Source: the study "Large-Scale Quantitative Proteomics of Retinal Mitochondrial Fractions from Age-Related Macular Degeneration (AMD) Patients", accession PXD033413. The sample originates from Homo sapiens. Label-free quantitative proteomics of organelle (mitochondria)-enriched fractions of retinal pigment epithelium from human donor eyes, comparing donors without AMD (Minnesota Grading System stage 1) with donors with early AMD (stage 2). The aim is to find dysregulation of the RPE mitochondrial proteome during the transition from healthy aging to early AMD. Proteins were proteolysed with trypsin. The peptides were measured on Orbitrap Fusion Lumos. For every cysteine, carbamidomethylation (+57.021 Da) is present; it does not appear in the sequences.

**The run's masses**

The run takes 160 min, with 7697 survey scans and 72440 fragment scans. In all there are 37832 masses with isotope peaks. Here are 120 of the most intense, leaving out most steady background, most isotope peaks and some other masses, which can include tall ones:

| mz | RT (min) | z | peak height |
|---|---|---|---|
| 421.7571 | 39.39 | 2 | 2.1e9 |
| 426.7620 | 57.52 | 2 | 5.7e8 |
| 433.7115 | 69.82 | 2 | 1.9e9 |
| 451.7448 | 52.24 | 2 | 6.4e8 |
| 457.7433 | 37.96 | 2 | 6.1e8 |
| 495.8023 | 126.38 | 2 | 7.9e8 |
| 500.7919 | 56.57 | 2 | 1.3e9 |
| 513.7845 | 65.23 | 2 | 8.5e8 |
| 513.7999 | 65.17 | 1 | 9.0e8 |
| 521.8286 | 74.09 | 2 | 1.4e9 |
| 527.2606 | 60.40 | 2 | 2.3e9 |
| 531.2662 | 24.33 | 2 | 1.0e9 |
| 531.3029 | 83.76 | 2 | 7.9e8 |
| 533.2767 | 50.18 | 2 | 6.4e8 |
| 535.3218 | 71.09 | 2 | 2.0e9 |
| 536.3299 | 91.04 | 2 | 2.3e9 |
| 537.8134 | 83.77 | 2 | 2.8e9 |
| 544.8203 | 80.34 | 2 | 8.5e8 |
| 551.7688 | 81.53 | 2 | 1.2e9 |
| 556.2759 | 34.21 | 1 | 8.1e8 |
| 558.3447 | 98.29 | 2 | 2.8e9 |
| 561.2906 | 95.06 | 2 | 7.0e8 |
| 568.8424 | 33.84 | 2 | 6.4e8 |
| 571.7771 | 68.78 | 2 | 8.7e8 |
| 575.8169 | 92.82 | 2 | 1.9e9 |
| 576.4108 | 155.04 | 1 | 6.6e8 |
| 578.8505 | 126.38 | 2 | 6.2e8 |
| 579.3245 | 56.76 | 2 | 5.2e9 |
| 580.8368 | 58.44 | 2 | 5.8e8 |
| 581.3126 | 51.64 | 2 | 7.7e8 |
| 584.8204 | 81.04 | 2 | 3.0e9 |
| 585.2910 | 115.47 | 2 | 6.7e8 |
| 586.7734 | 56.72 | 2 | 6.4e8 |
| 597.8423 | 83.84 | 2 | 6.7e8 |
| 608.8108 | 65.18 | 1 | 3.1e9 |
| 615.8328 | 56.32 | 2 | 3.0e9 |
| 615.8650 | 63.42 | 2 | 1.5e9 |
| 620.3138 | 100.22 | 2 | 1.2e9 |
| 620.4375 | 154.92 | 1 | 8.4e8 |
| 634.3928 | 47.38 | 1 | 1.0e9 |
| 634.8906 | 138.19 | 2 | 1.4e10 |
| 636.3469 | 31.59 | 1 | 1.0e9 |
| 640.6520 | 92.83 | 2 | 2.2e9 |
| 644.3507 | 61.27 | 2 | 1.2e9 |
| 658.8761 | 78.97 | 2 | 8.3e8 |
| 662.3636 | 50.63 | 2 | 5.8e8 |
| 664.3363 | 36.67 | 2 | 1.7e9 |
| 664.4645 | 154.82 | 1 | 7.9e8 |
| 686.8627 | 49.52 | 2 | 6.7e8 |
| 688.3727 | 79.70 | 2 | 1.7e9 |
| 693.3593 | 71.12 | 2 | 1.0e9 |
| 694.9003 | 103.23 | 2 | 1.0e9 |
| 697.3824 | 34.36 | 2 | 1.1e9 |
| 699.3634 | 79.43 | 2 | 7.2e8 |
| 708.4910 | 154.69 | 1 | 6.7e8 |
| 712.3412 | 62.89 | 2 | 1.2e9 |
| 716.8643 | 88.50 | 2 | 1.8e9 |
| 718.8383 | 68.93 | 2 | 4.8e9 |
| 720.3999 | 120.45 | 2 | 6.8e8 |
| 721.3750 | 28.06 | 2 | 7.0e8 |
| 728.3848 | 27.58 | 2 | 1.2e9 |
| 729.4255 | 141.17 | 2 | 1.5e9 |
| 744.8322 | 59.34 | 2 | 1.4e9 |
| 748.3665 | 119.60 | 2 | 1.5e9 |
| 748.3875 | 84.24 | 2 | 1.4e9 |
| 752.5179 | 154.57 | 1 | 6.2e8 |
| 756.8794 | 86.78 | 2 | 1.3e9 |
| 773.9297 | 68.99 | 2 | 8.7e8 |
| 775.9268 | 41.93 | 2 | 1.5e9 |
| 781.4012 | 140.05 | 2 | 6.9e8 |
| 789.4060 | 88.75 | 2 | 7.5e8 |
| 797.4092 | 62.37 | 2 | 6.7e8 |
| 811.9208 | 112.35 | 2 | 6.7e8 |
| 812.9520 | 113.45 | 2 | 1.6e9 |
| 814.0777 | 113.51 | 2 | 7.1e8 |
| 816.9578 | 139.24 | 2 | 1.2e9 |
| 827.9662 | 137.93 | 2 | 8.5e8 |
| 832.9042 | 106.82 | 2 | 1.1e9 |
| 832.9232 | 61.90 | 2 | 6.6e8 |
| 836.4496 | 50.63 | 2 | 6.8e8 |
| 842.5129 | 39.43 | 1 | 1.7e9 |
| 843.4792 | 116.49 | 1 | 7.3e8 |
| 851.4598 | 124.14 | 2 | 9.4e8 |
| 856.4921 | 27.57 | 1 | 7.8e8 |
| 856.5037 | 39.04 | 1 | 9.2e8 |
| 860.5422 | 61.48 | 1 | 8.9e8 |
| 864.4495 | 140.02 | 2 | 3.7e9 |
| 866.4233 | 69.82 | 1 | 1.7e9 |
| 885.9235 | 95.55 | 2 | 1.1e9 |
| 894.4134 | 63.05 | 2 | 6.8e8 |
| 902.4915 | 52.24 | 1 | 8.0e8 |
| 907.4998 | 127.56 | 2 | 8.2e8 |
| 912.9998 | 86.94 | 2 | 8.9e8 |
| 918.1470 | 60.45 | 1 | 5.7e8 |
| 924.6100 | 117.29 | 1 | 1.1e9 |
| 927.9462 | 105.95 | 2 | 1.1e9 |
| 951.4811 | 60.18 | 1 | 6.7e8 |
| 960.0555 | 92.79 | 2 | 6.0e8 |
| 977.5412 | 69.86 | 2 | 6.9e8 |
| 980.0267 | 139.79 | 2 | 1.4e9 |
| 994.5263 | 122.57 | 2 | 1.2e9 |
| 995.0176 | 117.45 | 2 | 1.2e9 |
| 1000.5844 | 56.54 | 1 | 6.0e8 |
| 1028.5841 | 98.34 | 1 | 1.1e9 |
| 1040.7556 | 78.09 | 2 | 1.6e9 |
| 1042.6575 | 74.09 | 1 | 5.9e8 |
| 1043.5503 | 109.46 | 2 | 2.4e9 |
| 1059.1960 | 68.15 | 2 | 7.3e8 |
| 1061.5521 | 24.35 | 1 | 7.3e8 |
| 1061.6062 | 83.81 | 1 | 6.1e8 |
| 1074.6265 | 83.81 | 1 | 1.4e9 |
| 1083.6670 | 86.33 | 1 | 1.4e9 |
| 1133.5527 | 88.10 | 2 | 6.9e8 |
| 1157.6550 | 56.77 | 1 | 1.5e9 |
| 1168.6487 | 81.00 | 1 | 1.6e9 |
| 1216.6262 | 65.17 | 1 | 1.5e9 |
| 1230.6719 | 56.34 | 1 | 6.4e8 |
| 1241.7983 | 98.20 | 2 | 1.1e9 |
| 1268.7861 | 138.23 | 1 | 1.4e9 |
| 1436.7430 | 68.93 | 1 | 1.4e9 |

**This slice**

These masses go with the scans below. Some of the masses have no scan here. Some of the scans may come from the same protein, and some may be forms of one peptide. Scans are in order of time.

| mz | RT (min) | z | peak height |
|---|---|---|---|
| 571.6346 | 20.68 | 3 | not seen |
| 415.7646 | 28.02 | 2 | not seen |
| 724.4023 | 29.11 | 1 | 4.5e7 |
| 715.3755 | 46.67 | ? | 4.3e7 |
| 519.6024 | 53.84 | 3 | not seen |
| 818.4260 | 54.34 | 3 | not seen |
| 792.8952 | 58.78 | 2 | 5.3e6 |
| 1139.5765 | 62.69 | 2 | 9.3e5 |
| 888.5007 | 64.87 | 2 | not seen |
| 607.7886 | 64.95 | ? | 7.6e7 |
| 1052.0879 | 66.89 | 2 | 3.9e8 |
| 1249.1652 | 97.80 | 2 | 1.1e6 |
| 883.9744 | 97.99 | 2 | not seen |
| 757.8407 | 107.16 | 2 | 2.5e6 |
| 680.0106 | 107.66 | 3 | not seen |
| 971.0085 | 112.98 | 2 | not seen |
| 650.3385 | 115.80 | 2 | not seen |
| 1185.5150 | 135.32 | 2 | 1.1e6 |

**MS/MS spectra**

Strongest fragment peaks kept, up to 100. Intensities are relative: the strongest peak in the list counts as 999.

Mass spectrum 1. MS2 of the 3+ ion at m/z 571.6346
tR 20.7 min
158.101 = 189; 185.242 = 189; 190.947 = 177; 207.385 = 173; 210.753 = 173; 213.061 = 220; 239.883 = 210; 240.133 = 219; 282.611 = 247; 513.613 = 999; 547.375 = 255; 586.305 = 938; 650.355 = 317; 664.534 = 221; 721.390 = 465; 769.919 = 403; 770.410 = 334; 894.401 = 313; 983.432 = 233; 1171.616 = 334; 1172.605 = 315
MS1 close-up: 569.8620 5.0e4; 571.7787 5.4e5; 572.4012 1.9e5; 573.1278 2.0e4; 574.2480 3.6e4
Best match: SSPAAKPGSTPSRPSSAK, 0.60; else other, 0.40
Peak annotations: y16+++ 513.613, y12++ 586.305, y15++ 721.390, y16++ 769.919, y12 1171.616, y13++ 650.355, PAA internal 240.133

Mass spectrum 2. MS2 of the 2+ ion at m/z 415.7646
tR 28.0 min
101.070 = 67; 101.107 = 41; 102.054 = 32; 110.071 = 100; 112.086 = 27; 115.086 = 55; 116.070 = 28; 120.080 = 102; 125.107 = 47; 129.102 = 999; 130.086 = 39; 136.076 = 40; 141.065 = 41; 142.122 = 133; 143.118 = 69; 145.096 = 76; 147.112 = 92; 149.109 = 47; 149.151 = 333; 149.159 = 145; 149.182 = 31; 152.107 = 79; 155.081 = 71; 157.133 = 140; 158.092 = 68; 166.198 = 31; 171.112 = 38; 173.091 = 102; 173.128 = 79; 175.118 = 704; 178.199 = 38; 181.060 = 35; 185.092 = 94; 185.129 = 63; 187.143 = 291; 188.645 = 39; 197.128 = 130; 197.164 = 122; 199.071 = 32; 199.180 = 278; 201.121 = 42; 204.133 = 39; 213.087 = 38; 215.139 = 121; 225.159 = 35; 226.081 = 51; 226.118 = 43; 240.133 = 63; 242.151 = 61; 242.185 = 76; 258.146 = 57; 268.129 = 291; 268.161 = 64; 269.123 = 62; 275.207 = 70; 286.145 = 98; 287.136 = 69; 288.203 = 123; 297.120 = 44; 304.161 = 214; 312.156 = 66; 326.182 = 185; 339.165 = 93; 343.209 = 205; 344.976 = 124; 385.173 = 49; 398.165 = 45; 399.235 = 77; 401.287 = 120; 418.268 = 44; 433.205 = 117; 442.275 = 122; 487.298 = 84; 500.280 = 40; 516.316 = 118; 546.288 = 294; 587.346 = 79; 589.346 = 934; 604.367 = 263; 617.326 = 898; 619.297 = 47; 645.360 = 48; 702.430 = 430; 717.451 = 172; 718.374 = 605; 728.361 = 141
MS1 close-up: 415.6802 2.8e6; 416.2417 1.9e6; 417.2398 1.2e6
Best match: KLFT(-h2o)AIR, 0.85; else other, 0.15
Peak annotations: y5 589.346, y1 175.118, y6 702.430, y6-NH3++ 343.209, y2 288.203, y4 442.275, Imm-F 120.080, b2 242.185, y1-NH3 158.092, a1 101.107, b2-NH3 225.159, Imm-R-NH3 112.086

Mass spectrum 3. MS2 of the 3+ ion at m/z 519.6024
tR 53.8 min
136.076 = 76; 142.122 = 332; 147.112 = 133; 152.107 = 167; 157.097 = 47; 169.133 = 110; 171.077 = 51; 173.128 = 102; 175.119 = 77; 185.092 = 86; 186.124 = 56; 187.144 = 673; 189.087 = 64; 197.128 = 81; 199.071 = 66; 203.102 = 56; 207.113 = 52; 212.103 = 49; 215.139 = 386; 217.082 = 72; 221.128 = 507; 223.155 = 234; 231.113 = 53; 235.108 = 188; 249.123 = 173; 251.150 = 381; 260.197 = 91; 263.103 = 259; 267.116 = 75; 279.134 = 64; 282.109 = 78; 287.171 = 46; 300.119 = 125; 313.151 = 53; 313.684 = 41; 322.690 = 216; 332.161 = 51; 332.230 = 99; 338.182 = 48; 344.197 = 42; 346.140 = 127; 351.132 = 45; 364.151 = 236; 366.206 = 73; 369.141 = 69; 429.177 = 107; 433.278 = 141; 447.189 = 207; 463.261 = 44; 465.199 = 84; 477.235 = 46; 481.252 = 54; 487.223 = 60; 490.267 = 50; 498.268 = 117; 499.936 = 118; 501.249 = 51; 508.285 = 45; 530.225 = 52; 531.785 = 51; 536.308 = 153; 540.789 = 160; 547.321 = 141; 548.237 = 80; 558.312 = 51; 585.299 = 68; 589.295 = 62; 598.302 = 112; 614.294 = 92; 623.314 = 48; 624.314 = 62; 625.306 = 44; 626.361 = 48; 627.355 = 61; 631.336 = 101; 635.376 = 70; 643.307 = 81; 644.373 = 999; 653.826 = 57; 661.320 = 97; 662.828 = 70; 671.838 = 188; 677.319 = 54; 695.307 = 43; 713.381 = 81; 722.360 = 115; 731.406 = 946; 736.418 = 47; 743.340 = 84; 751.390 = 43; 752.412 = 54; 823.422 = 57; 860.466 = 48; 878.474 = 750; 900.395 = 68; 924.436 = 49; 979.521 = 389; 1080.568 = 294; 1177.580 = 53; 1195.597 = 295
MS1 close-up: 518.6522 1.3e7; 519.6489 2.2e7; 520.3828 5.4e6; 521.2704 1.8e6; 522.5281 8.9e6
Best match: LTFDTTFSPNTGKK, 0.99
Peak annotations: y6 644.373, y7 731.406, y8 878.474, a2 187.144, TF-CO internal 221.128, y9 979.521, b2 215.139, y11 1195.597, y10 1080.568, FD internal 263.103, TFD internal 364.151, y6++ 322.690, FS internal 235.108, y12++ 671.838, TF internal 249.123, y10++ 540.789, y5 547.321, y4 433.278, y1 147.112, TFD-H2O internal 346.140, PNTGK internal 498.268, y13++ 722.360, y11++ 598.302, y3 332.230, b6-H2O 661.320, SP internal 185.092, TFDT internal 465.199, b2-H2O 197.128, y7++ 366.206, DT internal 217.082, y12-H2O++ 662.828, DT-H2O internal 199.071, DT-CO internal 189.087, y11-H2O++ 589.295, GK internal 186.124, TT internal 203.102, TF-H2O internal 231.113, PNT internal 313.151, y11-H2O 1177.580, FS-CO internal 207.113, y10-H2O++ 531.785, FSP internal 332.161, y9++ 490.267, PN internal 212.103, y8-H2O 860.466, y6-H2O 626.361, SP-CO internal 157.097, b4 477.235, TGK internal 287.171, b3-H2O 344.197, y6-H2O++ 313.684

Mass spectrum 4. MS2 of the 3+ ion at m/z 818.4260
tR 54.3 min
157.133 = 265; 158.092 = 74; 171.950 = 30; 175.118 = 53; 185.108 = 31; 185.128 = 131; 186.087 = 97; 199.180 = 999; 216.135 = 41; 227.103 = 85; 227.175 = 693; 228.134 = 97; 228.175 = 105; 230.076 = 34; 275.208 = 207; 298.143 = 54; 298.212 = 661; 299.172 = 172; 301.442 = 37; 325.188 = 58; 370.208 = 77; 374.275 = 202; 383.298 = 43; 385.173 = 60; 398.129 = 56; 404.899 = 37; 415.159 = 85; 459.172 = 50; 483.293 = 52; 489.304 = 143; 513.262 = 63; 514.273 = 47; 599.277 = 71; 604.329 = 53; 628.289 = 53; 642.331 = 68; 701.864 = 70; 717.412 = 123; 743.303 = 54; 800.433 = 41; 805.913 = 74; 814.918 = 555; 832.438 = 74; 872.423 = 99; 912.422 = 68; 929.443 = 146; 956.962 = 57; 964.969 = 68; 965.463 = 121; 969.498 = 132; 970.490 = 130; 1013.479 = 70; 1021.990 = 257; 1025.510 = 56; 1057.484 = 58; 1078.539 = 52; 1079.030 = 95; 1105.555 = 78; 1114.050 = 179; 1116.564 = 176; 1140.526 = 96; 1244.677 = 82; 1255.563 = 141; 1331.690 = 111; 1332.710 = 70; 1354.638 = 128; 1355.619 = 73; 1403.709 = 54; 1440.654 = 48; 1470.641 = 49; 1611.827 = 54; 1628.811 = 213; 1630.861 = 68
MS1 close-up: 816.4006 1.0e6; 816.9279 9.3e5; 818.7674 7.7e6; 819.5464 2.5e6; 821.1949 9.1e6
Best match: LIAINANDPEASKFHDIDDVKK, 0.99
Peak annotations: a2 199.180, b2 227.175, b3 298.212, y14++ 814.918, IA-CO internal 157.133, y18++ 1021.990, y14 1628.811, y2 275.208, y3 374.275, y20++ 1114.050, y9 1116.564, AIN internal 299.172, y16++ 929.443, y4 489.304, y8 969.498, IA internal 185.128, y6 717.412, y17++ 13C 965.463, y11 1331.690, y15++ 872.423, IN internal 228.134, NA internal 186.087, PE internal 227.103, NAND internal 415.159, b11-NH3 1105.555, AINA internal 370.208, y7 832.438, y14-H2O++ 805.913, NA-CO internal 158.092, y12++ 701.864, y18-NH3++ 1013.479, y17++ 964.969, PEASK internal 513.262, PEAS internal 385.173, y5 604.329, y19++ 1078.539, DIDD internal 459.172, SK internal 216.135, ND internal 230.076

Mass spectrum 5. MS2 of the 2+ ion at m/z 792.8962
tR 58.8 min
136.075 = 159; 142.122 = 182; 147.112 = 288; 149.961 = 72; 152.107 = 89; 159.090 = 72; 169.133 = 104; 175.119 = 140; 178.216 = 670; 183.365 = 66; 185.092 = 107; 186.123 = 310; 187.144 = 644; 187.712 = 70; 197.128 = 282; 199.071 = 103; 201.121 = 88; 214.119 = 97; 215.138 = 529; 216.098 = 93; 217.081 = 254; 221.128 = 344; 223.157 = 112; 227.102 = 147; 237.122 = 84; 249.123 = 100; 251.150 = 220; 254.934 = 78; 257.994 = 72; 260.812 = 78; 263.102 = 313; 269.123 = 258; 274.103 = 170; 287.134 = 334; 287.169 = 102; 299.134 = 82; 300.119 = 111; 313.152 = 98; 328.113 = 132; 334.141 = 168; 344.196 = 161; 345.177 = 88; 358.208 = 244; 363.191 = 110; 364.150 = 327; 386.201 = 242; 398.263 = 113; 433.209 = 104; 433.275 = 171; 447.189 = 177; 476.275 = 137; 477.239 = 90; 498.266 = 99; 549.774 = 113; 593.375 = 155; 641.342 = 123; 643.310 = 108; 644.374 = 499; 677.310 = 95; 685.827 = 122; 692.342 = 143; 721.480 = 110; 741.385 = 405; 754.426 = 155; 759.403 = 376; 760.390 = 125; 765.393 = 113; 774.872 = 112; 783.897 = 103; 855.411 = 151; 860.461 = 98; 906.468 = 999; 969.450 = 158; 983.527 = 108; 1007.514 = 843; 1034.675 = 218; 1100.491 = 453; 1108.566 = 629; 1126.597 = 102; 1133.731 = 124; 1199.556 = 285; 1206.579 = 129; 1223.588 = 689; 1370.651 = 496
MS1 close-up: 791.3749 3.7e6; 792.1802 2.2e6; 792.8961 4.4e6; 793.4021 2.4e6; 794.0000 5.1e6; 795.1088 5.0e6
Against scan 3, the neutral mass is about 27.99 Da heavier. Shared peaks include scan 3's b2, b4, y1, y4 and y6. Moved by the same mass: that scan's y7 to 759.403, y8 to 906.468, y9 to 1007.514, y10 to 1108.566, y11 to 1223.588.
Best match: LTFDTTFS(fo)PNTGKK, 0.90
Peak annotations: y8 906.468, y9 1007.514, y11 1223.588, a2 187.144, y10 1108.566, b2 215.138, y6 644.374, y12 1370.651, y7-H2O 741.385, y7 759.403, TF-CO internal 221.128, TFD internal 364.150, FD internal 263.102, GK internal 186.123, y1 147.112, b2-H2O 197.128, DT internal 217.081, y4 433.275, b3-H2O 344.196, y11-NH3 1206.579, y12++ 685.827, parent-H2O++ 783.897, DT-H2O internal 199.071, TGK internal 287.169, TF internal 249.123, PNTGK internal 498.266, PNT internal 313.152, y12-NH3++ 677.310, NT internal 216.098, b4 477.239

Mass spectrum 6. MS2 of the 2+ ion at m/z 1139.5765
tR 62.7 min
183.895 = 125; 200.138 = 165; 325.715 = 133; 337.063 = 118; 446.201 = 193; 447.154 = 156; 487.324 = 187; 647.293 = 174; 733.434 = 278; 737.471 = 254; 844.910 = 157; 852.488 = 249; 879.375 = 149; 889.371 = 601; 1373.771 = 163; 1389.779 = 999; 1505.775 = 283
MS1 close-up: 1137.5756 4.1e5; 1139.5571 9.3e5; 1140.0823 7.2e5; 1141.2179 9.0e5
Best match: AKMDAEQDPNVQVDHLNLLK, 0.90
Peak annotations: y12 1389.779, b8 889.371, y6 737.471, y7 852.488, b4 446.201, y4 487.324, b2 200.138, MDAE internal 447.154

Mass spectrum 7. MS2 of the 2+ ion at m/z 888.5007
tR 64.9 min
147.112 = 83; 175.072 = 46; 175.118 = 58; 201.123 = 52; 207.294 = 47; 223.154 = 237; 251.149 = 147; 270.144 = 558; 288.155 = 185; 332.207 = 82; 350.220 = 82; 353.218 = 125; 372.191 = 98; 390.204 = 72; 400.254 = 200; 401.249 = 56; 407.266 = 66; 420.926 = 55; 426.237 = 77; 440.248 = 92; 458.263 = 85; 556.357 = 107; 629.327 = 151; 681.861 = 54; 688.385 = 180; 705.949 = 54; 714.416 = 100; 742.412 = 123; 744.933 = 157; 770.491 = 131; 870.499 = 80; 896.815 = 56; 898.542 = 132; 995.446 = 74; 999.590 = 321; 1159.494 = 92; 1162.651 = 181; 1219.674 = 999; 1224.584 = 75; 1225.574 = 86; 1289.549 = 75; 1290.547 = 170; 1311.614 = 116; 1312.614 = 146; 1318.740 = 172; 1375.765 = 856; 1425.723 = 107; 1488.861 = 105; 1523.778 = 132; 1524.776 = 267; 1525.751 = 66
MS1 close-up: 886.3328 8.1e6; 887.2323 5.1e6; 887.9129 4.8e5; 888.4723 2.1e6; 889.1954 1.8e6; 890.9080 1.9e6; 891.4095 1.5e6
Best match: SSLIGVGYTQTLRPGVK, 0.99
Peak annotations: y11 1219.674, y13 1375.765, b3-H2O 270.144, y9 999.590, y4 400.254, b3 288.155, y10 1162.651, y13++ 688.385, y12 1318.740, y14++ 744.933, y8 898.542, y7 770.491, y5 556.357, y14 1488.861, b5-H2O 440.248, b5 458.263, y1 147.112, SL internal 201.123, b2 175.072

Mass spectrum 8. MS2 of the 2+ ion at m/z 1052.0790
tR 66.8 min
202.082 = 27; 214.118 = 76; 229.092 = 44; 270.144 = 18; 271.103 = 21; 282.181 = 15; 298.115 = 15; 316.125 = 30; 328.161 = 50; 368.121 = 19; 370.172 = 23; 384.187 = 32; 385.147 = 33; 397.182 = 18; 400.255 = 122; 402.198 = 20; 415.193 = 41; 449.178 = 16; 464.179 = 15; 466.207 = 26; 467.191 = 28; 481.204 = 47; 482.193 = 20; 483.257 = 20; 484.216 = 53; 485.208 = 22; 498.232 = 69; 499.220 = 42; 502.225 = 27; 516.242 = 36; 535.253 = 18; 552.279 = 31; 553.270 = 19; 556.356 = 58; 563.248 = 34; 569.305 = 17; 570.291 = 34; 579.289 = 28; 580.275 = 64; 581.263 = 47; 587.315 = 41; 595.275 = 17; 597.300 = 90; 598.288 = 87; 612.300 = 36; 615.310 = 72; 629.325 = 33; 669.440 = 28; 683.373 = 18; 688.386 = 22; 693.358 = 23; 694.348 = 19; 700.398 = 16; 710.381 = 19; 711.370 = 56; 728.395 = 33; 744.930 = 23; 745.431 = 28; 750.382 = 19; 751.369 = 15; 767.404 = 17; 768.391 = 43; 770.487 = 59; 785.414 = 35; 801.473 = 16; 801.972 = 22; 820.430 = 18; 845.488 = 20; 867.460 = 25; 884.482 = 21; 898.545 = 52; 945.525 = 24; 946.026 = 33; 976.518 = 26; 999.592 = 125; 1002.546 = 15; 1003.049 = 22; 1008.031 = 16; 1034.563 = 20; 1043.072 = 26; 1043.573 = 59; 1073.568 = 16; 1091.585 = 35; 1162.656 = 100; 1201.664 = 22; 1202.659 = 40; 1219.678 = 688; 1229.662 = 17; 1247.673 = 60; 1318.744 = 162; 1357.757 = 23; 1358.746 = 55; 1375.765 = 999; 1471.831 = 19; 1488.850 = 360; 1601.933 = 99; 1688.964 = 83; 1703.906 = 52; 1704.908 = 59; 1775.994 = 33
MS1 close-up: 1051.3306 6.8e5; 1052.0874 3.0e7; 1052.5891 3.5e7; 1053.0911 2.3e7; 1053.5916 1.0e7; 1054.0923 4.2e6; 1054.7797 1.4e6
Relative to scan 7, the neutral mass is about 327.16 Da heavier. The peaks in common include that scan's y9, y10, y11, y12, y13, y13++, y14 and y14++. Shifted by that mass: scan 7's b2 to 502.225 (b5 here), b3 to 615.310 (b6 here), b5 to 785.414 (b8 here).
Best match: VNNSSLIGVGYTQTLRPGVK, 0.99
Peak annotations: y13 1375.765, y11 1219.678, y14 1488.850, y12 1318.744, y9 999.592, y4 400.255, y10 1162.656, y15 1601.933, b6-H2O 597.300, b6-NH3 598.288, y16 1688.964, b2 214.118, b6 615.310, b16 13C 1704.908, parent-NH3++ 1043.573, y7 770.487, y5 556.356, b7-NH3 711.370, y13-NH3 1358.746, b5-H2O 484.216, y8 898.545, b16 1703.906, b3 328.161, NN internal 229.092, b8-NH3 768.391, a6 587.315, b4 415.193, y11-NH3 1202.659, b8 785.414, y18++ 13C 946.026, b7 728.395, y17 1775.994, NNS internal 316.125, y6 669.440, y14++ 13C 745.431, b5 502.225, NS internal 202.082, parent-H2O++ 1043.072, b9-NH3 867.460, y18++ 945.525, y14++ 744.930, y13-H2O 1357.757, y19++ 13C 1003.049, y13++ 688.386, y15++ 13C 801.972, y11-H2O 1201.664, b9 884.482, NSSL internal 402.198, y14-NH3 1471.831, b7-H2O 710.381, b4-H2O 397.182, b8-H2O 767.404, y15++ 801.473, a7 700.398, y19++ 1002.546, NNS-H2O internal 298.115

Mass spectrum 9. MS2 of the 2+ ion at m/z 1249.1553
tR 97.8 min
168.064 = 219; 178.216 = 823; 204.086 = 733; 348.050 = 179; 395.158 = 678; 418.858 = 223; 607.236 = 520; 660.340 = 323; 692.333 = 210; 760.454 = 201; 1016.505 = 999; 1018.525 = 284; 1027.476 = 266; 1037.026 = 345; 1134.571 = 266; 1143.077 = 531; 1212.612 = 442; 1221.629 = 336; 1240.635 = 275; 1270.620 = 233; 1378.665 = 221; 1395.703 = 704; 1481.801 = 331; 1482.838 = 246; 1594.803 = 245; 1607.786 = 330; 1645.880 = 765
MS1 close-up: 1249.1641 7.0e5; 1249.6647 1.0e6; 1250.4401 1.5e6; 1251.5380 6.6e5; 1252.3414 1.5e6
Best match: no peptide assigned

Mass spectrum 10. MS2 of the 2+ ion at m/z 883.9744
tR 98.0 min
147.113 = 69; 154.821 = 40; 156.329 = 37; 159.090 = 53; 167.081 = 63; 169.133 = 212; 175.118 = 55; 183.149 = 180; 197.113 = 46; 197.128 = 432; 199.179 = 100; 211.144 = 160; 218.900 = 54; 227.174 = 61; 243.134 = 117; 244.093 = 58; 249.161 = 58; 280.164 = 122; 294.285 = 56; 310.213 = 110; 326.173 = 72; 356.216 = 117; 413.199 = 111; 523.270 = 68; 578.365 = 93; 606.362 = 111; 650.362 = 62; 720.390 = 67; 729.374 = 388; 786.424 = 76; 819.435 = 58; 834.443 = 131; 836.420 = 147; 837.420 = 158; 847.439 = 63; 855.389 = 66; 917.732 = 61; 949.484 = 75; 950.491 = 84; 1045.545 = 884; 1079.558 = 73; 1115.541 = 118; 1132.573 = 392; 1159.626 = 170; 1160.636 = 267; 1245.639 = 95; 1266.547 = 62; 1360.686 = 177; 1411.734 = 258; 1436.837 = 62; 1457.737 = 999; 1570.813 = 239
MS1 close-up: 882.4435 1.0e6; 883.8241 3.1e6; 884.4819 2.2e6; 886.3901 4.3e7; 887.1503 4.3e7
Best match: VPLPS(fo)LSPTMQAGTIAR, 0.90
Peak annotations: y14 1457.737, y10 1045.545, b2 197.128, y11 1132.573, y14++ 729.374, y15 1570.813, a2 169.133, PL-CO internal 183.149, y13 1360.686, PL internal 211.144, y16++ 834.443, y11-NH3 1115.541, PS(fo)LS internal 413.199, b3 310.213, y12 1245.639, LPS(fo) internal 326.173, y10++ 523.270, y8 847.439, y1 175.118

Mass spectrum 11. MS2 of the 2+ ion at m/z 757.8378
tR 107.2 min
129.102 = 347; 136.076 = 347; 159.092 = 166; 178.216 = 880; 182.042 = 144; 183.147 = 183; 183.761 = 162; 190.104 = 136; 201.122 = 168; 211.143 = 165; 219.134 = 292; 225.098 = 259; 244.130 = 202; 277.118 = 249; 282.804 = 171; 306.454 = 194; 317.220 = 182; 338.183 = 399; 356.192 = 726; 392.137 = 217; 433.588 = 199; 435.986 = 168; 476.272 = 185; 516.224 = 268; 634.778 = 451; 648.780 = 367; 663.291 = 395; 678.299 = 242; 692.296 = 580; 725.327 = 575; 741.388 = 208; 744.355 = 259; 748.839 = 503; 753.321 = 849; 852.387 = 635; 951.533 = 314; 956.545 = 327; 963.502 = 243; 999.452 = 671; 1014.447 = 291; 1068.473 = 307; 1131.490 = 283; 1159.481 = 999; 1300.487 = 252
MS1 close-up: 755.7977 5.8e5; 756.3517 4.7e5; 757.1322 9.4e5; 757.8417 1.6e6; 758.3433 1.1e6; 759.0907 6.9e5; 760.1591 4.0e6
Best match: (pyro)-QIFEDHVFCHSL, 0.99
Peak annotations: b9 1159.481, b6 753.321, y3 356.192, b8 999.452, b7 852.387, b11++ 692.296, a6 725.327, parent-H2O++ 748.839, y3-H2O 338.183, y5 663.291, b10++ 648.780, y2 219.134, y8 1014.447, a9 1131.490, y4 516.224, HS internal 225.098, y6-H2O 744.355, FE internal 277.118, y2-H2O 201.122

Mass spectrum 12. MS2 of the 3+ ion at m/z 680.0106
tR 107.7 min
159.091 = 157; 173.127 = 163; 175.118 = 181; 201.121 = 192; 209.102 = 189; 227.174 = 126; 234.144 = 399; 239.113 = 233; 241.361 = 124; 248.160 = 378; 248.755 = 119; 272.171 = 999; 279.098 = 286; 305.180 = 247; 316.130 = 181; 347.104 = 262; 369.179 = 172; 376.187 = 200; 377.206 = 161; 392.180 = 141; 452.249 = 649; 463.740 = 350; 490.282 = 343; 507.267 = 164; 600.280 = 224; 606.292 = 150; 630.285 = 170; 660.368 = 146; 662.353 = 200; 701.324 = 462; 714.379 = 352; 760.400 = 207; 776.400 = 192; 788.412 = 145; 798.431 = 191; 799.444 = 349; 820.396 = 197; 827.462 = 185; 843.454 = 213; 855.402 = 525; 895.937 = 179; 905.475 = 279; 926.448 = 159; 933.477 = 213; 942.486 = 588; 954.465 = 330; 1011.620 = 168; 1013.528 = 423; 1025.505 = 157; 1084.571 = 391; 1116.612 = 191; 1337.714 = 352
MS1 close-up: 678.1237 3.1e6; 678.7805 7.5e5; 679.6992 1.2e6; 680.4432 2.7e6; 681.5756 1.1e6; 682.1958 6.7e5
Best match: YDIAHTPGVAADLSHIETK, 0.99
Peak annotations: y8 942.486, b8 855.402, b6 701.324, y9 1013.528, y10 1084.571, y2 248.160, y6 714.379, y13 1337.714, y4 490.282, b9 954.465, b2 279.098, HT internal 239.113, b5 600.280, LS internal 201.121, AH internal 209.102, y7 827.462, b17++ 895.937, y9++ 507.267, LS-CO internal 173.127, y3 377.206, b10 1025.505, b12++ 606.292, y15++ 788.412, b3 392.180

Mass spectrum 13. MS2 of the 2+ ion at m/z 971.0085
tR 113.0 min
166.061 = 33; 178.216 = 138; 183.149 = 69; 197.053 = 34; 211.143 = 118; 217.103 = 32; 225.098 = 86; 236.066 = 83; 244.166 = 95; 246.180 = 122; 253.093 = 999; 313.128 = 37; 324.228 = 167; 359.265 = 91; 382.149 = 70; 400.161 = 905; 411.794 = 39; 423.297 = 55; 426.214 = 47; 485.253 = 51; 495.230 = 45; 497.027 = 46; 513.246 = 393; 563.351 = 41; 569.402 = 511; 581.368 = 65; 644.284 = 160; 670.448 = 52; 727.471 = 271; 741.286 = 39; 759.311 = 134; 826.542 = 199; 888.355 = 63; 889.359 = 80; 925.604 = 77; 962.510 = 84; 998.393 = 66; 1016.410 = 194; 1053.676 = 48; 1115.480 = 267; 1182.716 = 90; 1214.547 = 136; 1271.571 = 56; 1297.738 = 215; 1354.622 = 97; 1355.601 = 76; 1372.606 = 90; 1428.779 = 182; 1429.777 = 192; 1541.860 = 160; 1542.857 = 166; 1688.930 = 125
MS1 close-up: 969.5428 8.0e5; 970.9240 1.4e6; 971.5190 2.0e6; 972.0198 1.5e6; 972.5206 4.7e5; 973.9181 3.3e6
Best match: DHFLMDEQVVGTPLLVK, 0.99
Peak annotations: b2 253.093, b3 400.161, y5 569.402, b4 513.246, y7 727.471, b9 1115.480, y12 1297.738, y8 826.542, b8 1016.410, y13 13C 1429.777, y13 1428.779, PLL internal 324.228, y14 13C 1542.857, b5 644.284, y14 1541.860, b10 1214.547, b6 759.311, y15 1688.930, y2 246.180, PL internal 211.143, y3 359.265, y11 1182.716, a2 225.098, y9 925.604, b12-NH3 1355.601, b3-H2O 382.149, PL-CO internal 183.149, b8-H2O 998.393, b7 888.355, b11 1271.571, PLLV internal 423.297, y6 670.448, a4 485.253, b4-H2O 495.230

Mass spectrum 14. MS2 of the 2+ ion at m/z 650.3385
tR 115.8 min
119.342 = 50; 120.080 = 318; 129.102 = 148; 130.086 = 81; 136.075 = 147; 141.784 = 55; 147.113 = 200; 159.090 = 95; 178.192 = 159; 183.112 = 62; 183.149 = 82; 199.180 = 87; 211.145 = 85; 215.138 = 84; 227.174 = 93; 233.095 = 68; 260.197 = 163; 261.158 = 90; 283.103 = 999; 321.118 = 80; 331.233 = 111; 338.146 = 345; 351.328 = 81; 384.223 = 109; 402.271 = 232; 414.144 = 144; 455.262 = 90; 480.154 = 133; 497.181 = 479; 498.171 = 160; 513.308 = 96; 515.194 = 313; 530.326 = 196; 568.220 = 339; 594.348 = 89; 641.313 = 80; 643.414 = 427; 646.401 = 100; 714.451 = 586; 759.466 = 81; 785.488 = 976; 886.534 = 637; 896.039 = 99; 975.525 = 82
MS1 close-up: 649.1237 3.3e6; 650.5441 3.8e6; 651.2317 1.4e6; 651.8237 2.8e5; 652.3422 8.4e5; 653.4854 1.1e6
Best match: (pyro)-QGNMTAALQAALK, 0.99
Peak annotations: b3 283.103, y8 785.488, y9 886.534, y7 714.451, b5-H2O 497.181, y6 643.414, b6-H2O 568.220, b5 515.194, y4 402.271, y1 147.113, y5 530.326, y2 260.197, y1-H2O 129.102, b4 414.144, y3 331.233, AALQ internal 384.223, y5-NH3 513.308, y1-NH3 130.086, MT internal 233.095

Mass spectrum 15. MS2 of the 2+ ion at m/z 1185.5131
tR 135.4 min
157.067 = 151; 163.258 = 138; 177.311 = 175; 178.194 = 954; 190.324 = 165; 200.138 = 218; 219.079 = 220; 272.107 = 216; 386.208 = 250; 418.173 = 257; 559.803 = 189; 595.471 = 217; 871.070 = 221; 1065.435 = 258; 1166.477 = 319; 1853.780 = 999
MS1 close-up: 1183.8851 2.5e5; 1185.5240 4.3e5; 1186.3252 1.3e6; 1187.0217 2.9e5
Best match: MSAQVPMNMTITGCMMTFYR, 0.90
Peak annotations: y15 1853.780, y9 1166.477, y8 1065.435, b4 418.173, b2 219.079, b3-H2O 272.107

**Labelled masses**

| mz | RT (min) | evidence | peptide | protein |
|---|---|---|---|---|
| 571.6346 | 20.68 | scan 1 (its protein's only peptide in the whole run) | SSPAAKPGSTPSRPSSAK (uncertain) | MAPRE2, if the peptide is right (rests on one peptide) |
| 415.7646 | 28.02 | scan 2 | KLFT(-h2o)AIR | TMEM176B (or a close relative) |
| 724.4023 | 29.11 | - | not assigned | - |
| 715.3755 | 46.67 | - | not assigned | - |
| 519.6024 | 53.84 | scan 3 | LTFDTTFSPNTGKK | VDAC2 |
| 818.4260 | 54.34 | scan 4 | LIAINANDPEASKFHDIDDVKK | PPA2 |
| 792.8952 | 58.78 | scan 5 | LTFDTTFS(fo)PNTGKK | VDAC2 |
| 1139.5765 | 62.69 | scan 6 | AKMDAEQDPNVQVDHLNLLK | NUCB1 |
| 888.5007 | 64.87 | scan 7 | SSLIGVGYTQTLRPGVK | VDAC2 |
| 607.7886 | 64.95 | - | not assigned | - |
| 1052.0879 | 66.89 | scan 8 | VNNSSLIGVGYTQTLRPGVK | VDAC2 |
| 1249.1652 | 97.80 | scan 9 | not assigned | - |
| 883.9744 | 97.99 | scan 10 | VPLPS(fo)LSPTMQAGTIAR | DLAT |
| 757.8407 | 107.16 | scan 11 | (pyro)-QIFEDHVFCHSL | CALCOCO2 |
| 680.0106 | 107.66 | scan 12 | YDIAHTPGVAADLSHIETK | MDH2 |
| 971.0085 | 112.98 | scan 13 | DHFLMDEQVVGTPLLVK | SEMA4A |
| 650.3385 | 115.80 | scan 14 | (pyro)-QGNMTAALQAALK | ARPC5 |
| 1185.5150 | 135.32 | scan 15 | MSAQVPMNMTITGCMMTFYR | SFXN1 |

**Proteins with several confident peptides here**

- Scans 3, 5, 7 and 8: 3 peptides of Non-selective voltage-gated ion channel VDAC2 (VDAC2, P45880). These scans cover residues 108-121 and 248-267 of its 294 residues.